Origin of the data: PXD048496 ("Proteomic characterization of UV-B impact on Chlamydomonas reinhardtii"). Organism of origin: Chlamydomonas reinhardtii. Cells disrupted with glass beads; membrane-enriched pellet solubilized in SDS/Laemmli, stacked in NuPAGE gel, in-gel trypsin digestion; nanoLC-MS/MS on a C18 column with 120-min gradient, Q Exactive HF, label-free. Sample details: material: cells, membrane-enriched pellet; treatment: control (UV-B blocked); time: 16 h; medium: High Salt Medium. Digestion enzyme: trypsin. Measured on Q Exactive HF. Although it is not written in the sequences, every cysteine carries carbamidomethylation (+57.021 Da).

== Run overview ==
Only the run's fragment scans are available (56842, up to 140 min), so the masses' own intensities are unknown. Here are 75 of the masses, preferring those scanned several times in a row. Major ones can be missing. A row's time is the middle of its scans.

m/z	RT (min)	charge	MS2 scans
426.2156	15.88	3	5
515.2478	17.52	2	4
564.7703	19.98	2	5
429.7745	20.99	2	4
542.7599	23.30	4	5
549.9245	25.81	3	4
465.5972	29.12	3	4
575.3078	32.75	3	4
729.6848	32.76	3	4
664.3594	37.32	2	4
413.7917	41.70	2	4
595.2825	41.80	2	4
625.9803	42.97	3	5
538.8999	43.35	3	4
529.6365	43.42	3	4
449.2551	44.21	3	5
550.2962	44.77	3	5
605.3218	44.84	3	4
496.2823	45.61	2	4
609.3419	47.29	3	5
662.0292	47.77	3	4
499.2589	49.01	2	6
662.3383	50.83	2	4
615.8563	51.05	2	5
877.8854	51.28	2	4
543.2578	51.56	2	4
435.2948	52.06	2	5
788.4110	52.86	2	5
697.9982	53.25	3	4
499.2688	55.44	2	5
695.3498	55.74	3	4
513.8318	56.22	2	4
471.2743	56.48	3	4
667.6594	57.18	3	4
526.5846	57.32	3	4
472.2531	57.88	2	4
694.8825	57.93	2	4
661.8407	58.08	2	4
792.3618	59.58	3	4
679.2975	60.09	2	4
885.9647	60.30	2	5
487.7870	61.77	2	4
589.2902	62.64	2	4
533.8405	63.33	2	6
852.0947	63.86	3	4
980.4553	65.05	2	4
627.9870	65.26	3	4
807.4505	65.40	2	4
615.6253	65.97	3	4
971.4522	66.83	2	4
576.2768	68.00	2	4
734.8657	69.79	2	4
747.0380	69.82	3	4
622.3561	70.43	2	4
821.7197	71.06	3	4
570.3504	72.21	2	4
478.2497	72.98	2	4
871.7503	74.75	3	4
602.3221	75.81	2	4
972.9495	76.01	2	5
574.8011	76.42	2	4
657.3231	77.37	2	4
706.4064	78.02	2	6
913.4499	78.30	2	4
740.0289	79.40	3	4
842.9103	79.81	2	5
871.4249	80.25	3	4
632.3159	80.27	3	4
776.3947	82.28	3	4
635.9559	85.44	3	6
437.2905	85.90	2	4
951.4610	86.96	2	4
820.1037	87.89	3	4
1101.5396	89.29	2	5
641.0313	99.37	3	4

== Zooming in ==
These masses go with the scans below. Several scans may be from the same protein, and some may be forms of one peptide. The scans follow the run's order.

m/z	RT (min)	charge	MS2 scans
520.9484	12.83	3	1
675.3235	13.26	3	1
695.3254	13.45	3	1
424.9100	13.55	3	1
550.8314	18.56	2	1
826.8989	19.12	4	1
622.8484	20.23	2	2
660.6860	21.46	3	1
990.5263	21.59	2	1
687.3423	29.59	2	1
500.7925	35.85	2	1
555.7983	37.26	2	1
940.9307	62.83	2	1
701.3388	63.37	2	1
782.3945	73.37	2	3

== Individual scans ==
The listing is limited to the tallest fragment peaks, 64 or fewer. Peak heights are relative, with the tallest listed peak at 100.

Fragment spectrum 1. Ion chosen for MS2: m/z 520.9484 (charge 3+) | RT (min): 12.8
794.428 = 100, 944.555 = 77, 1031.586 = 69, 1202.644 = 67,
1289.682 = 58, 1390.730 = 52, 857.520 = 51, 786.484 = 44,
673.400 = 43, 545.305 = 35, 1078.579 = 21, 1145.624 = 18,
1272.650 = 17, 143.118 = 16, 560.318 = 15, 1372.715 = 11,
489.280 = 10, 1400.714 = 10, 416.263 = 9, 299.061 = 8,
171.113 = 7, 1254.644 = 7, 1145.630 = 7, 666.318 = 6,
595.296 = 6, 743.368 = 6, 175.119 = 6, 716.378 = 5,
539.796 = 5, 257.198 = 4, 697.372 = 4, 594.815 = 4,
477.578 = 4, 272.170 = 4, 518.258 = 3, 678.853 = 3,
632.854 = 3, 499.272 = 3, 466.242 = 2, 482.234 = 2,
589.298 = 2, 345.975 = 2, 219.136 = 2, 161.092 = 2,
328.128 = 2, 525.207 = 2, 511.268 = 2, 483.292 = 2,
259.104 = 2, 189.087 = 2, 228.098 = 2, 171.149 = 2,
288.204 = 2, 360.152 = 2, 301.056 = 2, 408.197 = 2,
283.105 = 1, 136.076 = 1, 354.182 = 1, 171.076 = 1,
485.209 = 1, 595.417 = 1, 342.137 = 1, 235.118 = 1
Fragment annotation: 175.119 (y1), 288.204 (y2), 416.263 (y3), 545.305 (y4), 673.400 (y5), 786.484 (y6), 857.520 (y7), 944.555 (y8), 1031.586 (y9), 1145.624 (y10), 1202.644 (y11), 1289.682 (y12), 1390.730 (y13), 171.113 (b2), 1272.650 (y12-17), 1372.715 (y13-18), 143.118 (a2), 161.092 (internal-TS-28), 171.076 (internal-TS-18), 189.087 (internal-TS), 259.104 (internal-SGN), 360.152 (internal-TSGN)
Peptide call: AVTSGNSSALKEQLR (confident)
Source protein: Uncharacterized protein (CHLRE_06g278255v5, A0A2K3DPC8)

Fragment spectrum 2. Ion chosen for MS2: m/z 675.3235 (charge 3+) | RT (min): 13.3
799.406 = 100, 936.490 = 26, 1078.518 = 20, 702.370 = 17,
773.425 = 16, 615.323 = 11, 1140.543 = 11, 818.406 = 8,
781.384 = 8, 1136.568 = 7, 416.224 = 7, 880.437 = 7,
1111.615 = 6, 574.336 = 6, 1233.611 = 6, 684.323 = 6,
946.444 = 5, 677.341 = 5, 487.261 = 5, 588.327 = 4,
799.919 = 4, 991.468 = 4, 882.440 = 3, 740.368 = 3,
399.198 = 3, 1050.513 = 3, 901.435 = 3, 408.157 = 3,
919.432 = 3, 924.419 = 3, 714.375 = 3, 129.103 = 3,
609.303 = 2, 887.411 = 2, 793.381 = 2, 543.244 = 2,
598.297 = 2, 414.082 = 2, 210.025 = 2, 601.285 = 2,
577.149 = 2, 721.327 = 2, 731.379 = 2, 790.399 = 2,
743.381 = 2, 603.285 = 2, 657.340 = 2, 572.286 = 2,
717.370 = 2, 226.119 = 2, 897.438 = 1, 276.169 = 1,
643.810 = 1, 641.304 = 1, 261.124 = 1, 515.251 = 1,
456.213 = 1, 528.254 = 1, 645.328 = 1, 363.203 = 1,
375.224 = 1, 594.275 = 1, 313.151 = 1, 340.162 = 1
Fragment annotation: 416.224 (y4), 487.261 (y5), 615.323 (y6), 799.406 (y8), 946.444 (y9), 276.169 (b2), 363.203 (b3), 818.406 (b7), 1078.518 (b9), 399.198 (y4-17), 598.297 (y6-17), 781.384 (y8-18), 882.440 (y9-64), 897.438 (b8-18), 226.119 (internal-PQ), 261.124 (internal-PY), 313.151 (internal-SPQ), 408.157 (internal-PYM[+15.9949])
Peptide call: FKSPQTEPYM[+15.9949]PSQAPGSR (probable)
Source protein: ATP-dependent Clp protease proteolytic subunit (CHLRE_12g500950v5, A8IJ60)

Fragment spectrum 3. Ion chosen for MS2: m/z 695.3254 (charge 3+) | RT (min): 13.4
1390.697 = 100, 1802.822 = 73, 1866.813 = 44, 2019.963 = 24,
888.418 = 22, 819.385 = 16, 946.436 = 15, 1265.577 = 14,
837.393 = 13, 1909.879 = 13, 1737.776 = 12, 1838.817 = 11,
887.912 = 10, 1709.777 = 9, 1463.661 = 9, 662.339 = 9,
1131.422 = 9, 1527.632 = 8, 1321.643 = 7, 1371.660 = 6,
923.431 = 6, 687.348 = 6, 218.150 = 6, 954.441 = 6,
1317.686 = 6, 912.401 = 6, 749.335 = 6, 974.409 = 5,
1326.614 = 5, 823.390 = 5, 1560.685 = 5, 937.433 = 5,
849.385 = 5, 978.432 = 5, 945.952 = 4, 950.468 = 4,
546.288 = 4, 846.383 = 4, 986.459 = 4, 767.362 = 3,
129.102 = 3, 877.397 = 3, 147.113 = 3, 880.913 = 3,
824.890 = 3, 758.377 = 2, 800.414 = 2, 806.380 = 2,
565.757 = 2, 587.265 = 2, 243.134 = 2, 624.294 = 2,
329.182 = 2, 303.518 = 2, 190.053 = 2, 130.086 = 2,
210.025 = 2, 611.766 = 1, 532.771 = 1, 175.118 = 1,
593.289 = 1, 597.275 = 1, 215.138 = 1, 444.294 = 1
Fragment annotation: 147.113 (y1), 218.150 (y2), 243.134 (b2), 974.409 (b8), 565.757 (b9^2), 1527.632 (b12), 1737.776 (b14), 1866.813 (b15), 129.102 (y1-18), 130.086 (y1-17), 329.182 (y3-18), 937.433 (y8-17), 1317.686 (y11-64), 1560.685 (b13-64), 1802.822 (b15-64), 215.138 (a2), 1709.777 (a14), 1838.817 (a15)
Peptide call: IEEDTDRDRYM[+15.9949]SPLEAK (probable)
Source protein: ATP-dependent Clp protease proteolytic subunit (CHLRE_12g500950v5, A8IJ60)

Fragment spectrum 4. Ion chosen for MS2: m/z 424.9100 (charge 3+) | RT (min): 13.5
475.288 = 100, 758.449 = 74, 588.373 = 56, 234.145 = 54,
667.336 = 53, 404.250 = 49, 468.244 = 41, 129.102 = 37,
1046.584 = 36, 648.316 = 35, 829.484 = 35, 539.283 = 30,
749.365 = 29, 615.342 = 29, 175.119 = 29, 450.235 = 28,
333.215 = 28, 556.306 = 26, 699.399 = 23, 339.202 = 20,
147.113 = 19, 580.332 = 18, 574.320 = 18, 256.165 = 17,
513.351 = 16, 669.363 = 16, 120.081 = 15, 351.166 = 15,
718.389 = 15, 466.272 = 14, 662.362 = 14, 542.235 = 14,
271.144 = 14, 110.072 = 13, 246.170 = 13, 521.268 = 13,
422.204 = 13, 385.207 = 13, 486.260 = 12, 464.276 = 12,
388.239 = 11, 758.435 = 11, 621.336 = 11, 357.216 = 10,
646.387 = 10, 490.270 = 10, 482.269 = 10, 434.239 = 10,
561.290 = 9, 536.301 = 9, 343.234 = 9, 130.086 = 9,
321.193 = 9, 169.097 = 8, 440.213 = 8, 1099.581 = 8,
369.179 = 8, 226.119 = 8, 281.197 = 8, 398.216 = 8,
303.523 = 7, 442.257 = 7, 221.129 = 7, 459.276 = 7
Fragment annotation: 147.113 (y1), 234.145 (y2), 333.215 (y3), 404.250 (y4), 475.288 (y5), 588.373 (y6), 357.216 (b3), 486.260 (b4), 129.102 (y1-18), 130.086 (y1-17), 699.399 (y7-17), 339.202 (b3-18), 468.244 (b4-18), 539.283 (b5-18), 667.336 (b6-18), 256.165 (internal-LAA)
Peptide call: EKVEAQLAAVSK (confident)
Source protein: Uncharacterized protein (CHLRE_06g278255v5, A0A2K3DPC8)

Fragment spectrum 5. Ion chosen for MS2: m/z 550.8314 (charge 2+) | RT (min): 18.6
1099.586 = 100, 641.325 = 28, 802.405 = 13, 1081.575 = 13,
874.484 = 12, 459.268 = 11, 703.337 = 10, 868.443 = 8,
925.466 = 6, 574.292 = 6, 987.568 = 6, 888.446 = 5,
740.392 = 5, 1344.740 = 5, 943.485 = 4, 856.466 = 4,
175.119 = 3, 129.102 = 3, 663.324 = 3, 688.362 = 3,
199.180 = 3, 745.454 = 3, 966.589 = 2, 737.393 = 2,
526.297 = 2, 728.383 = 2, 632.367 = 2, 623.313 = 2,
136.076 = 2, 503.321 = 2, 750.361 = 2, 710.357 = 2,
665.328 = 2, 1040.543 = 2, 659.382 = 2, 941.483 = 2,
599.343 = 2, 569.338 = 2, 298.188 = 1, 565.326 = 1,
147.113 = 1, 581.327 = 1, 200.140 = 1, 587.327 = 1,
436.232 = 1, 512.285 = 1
Fragment annotation: 147.113 (y1), 503.321 (y4), 632.367 (y5), 745.454 (y6), 874.484 (y7), 987.568 (y8), 129.102 (y1-18), 856.466 (y7-18), 199.180 (a2)
Peptide call: LLELEKVEK (probable)
Source protein: Uncharacterized protein (CHLRE_06g278255v5, A0A2K3DPC8)

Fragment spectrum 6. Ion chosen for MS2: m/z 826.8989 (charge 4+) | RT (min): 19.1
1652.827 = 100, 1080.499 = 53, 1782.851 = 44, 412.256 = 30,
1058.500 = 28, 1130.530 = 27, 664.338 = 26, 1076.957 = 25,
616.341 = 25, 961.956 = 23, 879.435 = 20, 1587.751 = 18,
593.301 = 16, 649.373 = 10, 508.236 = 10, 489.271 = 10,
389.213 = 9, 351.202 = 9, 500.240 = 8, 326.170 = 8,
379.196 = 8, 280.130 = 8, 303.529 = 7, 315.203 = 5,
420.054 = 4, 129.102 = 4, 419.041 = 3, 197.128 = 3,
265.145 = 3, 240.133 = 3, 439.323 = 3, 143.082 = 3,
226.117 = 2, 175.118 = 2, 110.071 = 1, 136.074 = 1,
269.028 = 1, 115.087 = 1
Fragment annotation: 389.213 (y5), 593.301 (y7), 664.338 (y8), 879.435 (y11), 1080.499 (y14), 143.082 (b2), 500.240 (b5), 1058.500 (b10), 1782.851 (b17), 129.102 (y1-18), 961.956 (b19-18^2), 115.087 (a2), 240.133 (internal-AAP)
Peptide call: AAEEVKTEEAAPKEPAMASAAAAGGSGSAAGFGGAGK (probable)
Source protein: Uncharacterized protein (CHLRE_06g278255v5, A0A2K3DPC8)

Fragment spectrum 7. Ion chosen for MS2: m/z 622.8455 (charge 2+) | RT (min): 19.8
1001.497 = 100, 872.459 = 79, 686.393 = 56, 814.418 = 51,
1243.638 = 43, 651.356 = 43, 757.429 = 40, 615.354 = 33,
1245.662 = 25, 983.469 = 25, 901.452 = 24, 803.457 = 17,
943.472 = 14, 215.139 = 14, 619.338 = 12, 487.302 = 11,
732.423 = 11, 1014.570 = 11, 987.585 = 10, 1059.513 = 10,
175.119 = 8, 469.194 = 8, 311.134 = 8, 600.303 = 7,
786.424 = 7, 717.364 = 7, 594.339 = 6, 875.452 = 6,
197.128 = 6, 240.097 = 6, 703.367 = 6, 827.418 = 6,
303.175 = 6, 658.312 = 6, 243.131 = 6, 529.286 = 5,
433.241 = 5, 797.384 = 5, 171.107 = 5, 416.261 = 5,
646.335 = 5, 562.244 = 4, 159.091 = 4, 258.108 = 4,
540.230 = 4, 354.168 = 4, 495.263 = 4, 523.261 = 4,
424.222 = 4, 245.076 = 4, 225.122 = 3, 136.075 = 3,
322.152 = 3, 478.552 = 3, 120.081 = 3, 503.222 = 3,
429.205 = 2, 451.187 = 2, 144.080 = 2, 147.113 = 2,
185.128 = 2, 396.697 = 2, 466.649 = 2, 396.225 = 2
Fragment annotation: 147.113 (y1), 433.241 (y4), 619.338 (y6), 732.423 (y7), 803.457 (y8), 987.585 (y10), 258.108 (b2), 786.424 (y8-17), 240.097 (b2-18), 311.134 (b3-18), 424.222 (b4-18), 495.263 (b5-18)
Peptide call: EQALAISVSAQK (probable)
Source protein: Uncharacterized protein (CHLRE_06g278255v5, A0A2K3DPC8)
Probable second peptide in the scan: ELEDAAQALQR, 2+, precursor 622.32. Ions: 175.119 (y1), 243.131 (b2), 303.175 (y2), 416.261 (y3), 615.354 (y5), 686.393 (y6), 757.429 (y7), 872.459 (y8), 1001.497 (y9)

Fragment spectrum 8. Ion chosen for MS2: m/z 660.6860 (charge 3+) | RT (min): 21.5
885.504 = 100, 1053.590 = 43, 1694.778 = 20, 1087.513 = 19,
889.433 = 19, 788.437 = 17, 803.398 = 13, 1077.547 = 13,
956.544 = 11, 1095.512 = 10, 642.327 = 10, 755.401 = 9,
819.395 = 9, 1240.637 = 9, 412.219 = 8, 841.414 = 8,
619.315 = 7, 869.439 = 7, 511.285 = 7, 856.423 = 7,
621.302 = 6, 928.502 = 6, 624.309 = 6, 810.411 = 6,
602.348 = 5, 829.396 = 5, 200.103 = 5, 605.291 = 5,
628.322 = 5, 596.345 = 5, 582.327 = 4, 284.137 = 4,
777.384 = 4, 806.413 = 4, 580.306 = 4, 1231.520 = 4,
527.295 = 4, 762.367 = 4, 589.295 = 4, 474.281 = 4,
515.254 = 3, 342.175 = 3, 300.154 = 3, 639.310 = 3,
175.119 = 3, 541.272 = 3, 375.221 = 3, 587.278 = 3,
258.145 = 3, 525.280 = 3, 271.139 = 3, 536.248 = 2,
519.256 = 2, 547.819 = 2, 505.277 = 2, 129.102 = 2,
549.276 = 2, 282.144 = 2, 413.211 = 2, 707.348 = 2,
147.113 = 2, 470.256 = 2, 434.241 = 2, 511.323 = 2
Fragment annotation: 147.113 (y1), 375.221 (y3), 602.348 (y5), 788.437 (y7), 885.504 (y8), 956.544 (y9), 1053.590 (y10), 527.295 (y10^2), 200.103 (b2), 271.139 (b3), 342.175 (b4), 413.211 (b5), 541.272 (b6), 642.327 (b7), 856.423 (b9), 129.102 (y1-18), 258.145 (y2-18), 470.256 (y9-17^2), 624.309 (b7-18), 1077.547 (b12-18), 412.219 (internal-PSVQ), 511.285 (internal-PSVQV), 580.306 (internal-PAPSVQ)
Peptide call: AQAAAQTVDAPAPSVQVVEK (confident)
Source protein: Uncharacterized protein (CHLRE_06g278255v5, A0A2K3DPC8)

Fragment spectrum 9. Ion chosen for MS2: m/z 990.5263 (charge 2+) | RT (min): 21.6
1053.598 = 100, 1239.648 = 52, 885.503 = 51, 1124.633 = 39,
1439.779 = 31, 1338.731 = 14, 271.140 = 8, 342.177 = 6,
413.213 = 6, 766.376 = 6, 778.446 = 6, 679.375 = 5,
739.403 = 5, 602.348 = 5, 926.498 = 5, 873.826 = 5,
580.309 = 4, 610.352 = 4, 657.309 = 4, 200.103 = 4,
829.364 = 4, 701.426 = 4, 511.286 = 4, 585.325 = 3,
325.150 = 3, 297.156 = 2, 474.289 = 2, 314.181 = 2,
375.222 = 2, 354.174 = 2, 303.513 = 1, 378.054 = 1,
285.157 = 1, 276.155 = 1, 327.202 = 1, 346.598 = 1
The same neutral mass as scan 8, in a different charge state and at about the same time. Recurring here: scan 8's b2, b3, b4, b5, y3, y5, y8 and y10.
Fragment annotation: 276.155 (y2), 375.222 (y3), 474.289 (y4), 602.348 (y5), 701.426 (y6), 885.503 (y8), 1053.598 (y10), 1124.633 (y11), 1239.648 (y12), 1338.731 (y13), 1439.779 (y14), 200.103 (b2), 271.140 (b3), 342.177 (b4), 413.213 (b5), 585.325 (y5-17), 325.150 (b4-17), 314.181 (a4), 327.202 (internal-VQV), 511.286 (internal-PSVQV), 580.309 (internal-PAPSVQ), 610.352 (internal-PSVQVV)
Peptide call: AQAAAQTVDAPAPSVQVVEK (confident)
Source protein: Uncharacterized protein (CHLRE_06g278255v5, A0A2K3DPC8)

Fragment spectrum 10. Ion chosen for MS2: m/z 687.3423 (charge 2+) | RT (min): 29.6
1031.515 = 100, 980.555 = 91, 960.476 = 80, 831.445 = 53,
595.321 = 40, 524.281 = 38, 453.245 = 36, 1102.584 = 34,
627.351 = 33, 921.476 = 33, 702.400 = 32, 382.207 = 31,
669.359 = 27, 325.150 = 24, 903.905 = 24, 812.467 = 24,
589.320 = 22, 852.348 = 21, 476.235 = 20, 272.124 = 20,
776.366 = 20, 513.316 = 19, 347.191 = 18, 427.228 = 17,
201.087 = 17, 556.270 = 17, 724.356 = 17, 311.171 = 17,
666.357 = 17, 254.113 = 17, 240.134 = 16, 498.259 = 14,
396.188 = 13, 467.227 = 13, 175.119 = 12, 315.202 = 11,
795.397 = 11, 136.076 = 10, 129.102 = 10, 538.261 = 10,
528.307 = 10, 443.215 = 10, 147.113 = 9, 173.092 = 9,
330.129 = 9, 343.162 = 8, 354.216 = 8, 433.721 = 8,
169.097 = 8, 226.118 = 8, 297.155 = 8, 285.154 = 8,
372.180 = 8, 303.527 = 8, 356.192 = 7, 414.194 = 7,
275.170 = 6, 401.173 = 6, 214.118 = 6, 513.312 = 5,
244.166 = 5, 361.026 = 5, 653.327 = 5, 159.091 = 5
Fragment annotation: 147.113 (y1), 347.191 (y3), 476.235 (y4), 589.320 (y5), 702.400 (y6), 831.445 (y7), 960.476 (y8), 1031.515 (y9), 1102.584 (y10), 201.087 (b2), 272.124 (b3), 343.162 (b4), 414.194 (b5), 129.102 (y1-18), 254.113 (b3-18), 325.150 (b4-18), 396.188 (b5-18), 173.092 (a2), 214.118 (internal-AAA), 285.154 (internal-AAAA), 330.129 (internal-AEE), 443.215 (internal-AEEL)
Peptide call: EAAAAEELIEAEK (confident)
Source protein: Uncharacterized protein (CHLRE_06g278255v5, A0A2K3DPC8)

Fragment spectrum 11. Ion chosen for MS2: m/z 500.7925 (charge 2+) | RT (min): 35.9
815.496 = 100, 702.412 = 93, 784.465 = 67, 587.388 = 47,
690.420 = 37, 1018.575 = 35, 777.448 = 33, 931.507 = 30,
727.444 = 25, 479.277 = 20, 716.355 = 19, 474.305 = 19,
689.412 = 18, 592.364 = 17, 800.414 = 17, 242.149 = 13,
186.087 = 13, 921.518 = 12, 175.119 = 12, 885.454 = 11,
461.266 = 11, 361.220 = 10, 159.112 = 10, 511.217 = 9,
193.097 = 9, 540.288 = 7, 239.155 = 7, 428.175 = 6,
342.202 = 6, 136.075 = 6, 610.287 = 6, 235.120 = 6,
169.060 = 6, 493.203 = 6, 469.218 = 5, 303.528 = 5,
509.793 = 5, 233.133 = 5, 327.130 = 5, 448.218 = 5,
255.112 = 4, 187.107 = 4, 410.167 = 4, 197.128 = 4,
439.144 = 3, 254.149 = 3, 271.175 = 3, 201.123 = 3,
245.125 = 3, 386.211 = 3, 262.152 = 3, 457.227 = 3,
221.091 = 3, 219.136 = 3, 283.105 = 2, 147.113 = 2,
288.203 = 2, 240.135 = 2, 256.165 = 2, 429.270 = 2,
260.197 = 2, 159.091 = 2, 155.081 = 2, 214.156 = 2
Fragment annotation: 175.119 (y1), 262.152 (y2), 361.220 (y3), 474.305 (y4), 587.388 (y5), 702.412 (y6), 815.496 (y7), 186.087 (b2), 245.125 (y2-17), 169.060 (b2-17), 271.175 (a3), 342.202 (internal-LDL)
Peptide call: GQLDLLVSR (confident)
Source protein: Uncharacterized protein (CHLRE_06g278255v5, A0A2K3DPC8)

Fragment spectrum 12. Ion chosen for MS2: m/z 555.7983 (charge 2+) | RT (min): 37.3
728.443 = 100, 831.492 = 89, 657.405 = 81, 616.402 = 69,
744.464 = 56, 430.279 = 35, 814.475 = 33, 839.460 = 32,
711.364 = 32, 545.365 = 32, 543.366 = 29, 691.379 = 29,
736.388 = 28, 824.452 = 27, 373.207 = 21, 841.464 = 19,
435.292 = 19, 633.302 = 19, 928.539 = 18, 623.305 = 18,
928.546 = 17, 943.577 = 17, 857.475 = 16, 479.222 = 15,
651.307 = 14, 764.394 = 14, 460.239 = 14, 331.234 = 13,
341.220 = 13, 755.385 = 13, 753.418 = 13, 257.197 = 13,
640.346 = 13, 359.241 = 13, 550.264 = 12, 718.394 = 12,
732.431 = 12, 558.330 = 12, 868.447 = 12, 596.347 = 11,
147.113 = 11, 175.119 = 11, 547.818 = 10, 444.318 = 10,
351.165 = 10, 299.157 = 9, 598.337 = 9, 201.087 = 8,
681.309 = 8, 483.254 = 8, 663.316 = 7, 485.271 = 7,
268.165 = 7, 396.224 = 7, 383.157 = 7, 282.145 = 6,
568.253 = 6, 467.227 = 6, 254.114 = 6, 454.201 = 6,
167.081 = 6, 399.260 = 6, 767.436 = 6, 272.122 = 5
Fragment annotation: 175.119 (y1), 359.241 (y3), 430.279 (y4), 543.366 (y5), 657.405 (y6), 728.443 (y7), 254.114 (b3), 383.157 (b4), 663.316 (b7-18), 272.122 (internal-AAE)
Peptide call: [-17.0265]-QAAEANLAALR (confident)
Source protein: Uncharacterized protein (CHLRE_06g278255v5, A0A2K3DPC8)

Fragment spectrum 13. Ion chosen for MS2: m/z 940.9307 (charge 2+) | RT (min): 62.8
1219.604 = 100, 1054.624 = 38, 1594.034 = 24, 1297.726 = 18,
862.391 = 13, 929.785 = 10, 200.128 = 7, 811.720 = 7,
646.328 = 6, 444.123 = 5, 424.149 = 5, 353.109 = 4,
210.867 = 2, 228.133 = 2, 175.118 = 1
Fragment annotation: 175.118 (y1), 646.328 (y5), 1219.604 (y10), 228.133 (b2)
Peptide call: NIM[+15.9949]DGDPFLSETPSWR (probable)
Source protein: ATP-dependent Clp protease proteolytic subunit (CHLRE_12g500950v5, A8IJ60)

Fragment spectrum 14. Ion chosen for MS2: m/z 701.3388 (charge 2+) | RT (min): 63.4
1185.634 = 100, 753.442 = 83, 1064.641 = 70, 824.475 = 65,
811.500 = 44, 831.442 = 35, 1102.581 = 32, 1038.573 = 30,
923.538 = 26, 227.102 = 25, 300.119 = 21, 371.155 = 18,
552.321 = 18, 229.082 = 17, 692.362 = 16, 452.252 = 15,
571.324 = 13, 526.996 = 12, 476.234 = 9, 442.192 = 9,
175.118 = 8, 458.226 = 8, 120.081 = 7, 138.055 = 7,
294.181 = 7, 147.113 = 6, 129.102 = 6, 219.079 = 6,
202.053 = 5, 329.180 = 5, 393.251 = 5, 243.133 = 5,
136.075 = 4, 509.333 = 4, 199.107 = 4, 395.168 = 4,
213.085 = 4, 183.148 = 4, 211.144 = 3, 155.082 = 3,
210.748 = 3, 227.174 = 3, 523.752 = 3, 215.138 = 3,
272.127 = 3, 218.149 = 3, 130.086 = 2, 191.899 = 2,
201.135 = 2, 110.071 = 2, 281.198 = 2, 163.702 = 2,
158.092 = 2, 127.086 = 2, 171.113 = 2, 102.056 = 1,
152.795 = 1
Against scan 10, the neutral mass is about 27.99 Da heavier. Recurring here: scan 10's y1, y4 and y7. Moved by the same mass: scan 10's b2 to 229.082, b3 to 300.119, b4 to 371.155, b5 to 442.192.
Fragment annotation: 147.113 (y1), 476.234 (y4), 831.442 (y7), 229.082 (b2), 300.119 (b3), 371.155 (b4), 442.192 (b5), 129.102 (y1-18), 130.086 (y1-17), 329.180 (y3-18), 458.226 (y4-18), 272.127 (a3), 102.056 (immonium E)
Peptide call: [+27.9949]-EAAAAEELIEAEK (probable)
Source protein: Uncharacterized protein (CHLRE_06g278255v5, A0A2K3DPC8)

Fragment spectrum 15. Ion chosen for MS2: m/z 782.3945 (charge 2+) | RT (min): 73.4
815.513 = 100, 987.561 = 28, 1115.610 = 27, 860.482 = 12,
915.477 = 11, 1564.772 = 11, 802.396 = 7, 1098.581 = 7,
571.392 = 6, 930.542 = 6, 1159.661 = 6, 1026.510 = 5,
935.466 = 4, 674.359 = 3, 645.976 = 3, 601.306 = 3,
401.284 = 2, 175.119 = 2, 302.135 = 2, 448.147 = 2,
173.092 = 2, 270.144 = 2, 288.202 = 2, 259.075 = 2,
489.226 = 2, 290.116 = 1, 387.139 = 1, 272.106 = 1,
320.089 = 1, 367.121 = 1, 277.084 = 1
Fragment annotation: 175.119 (y1), 288.202 (y2), 401.284 (y3), 571.392 (y5), 815.513 (y7), 930.542 (y8), 987.561 (y9), 1115.610 (y10), 173.092 (b2), 302.135 (b3), 1098.581 (y10-17), 259.075 (internal-EM[+15.9949]-18), 277.084 (internal-EM[+15.9949]), 448.147 (internal-M[+15.9949]QGD)
Peptide call: TAEM[+15.9949]QGDPFGLLLR (confident)
Source protein: ATP-dependent Clp protease proteolytic subunit (CHLRE_12g500950v5, A8IJ60)

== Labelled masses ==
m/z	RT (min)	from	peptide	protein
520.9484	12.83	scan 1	AVTSGNSSALKEQLR	Uncharacterized protein (A0A2K3DPC8)
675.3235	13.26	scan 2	FKSPQTEPYM[+15.9949]PSQAPGSR	ATP-dependent Clp protease proteolytic subunit (A8IJ60)
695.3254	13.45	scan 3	IEEDTDRDRYM[+15.9949]SPLEAK	ATP-dependent Clp protease proteolytic subunit (A8IJ60)
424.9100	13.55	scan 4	EKVEAQLAAVSK	Uncharacterized protein (A0A2K3DPC8)
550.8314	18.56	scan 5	LLELEKVEK	Uncharacterized protein (A0A2K3DPC8)
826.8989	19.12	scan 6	AAEEVKTEEAAPKEPAMASAAAAGGSGSAAGFGGAGK	Uncharacterized protein (A0A2K3DPC8)
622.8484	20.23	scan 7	EQALAISVSAQK	Uncharacterized protein (A0A2K3DPC8)
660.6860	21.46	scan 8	AQAAAQTVDAPAPSVQVVEK	Uncharacterized protein (A0A2K3DPC8)
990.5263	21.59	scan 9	AQAAAQTVDAPAPSVQVVEK	Uncharacterized protein (A0A2K3DPC8)
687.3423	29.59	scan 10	EAAAAEELIEAEK	Uncharacterized protein (A0A2K3DPC8)
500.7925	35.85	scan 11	GQLDLLVSR	Uncharacterized protein (A0A2K3DPC8)
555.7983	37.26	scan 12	[-17.0265]-QAAEANLAALR	Uncharacterized protein (A0A2K3DPC8)
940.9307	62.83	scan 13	NIM[+15.9949]DGDPFLSETPSWR	ATP-dependent Clp protease proteolytic subunit (A8IJ60)
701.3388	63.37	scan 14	[+27.9949]-EAAAAEELIEAEK	Uncharacterized protein (A0A2K3DPC8)
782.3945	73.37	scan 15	TAEM[+15.9949]QGDPFGLLLR	ATP-dependent Clp protease proteolytic subunit (A8IJ60)

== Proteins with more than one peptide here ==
- Scans 1, 4, 5, 6, 7, 8, 9, 10, 11, 12 and 14: 9 peptides of Uncharacterized protein (CHLRE_06g278255v5, A0A2K3DPC8). These scans cover residues 124-138, 168-187, 340-348, 375-387, 507-518, 528-539, 841-860 and 989-1025 of its 1033 residues.
- Scans 2, 3, 13 and 15: 4 peptides of ATP-dependent Clp protease proteolytic subunit (CHLRE_12g500950v5, A8IJ60). These scans cover residues 59-72, 211-227 and 270-303 of its 345 residues.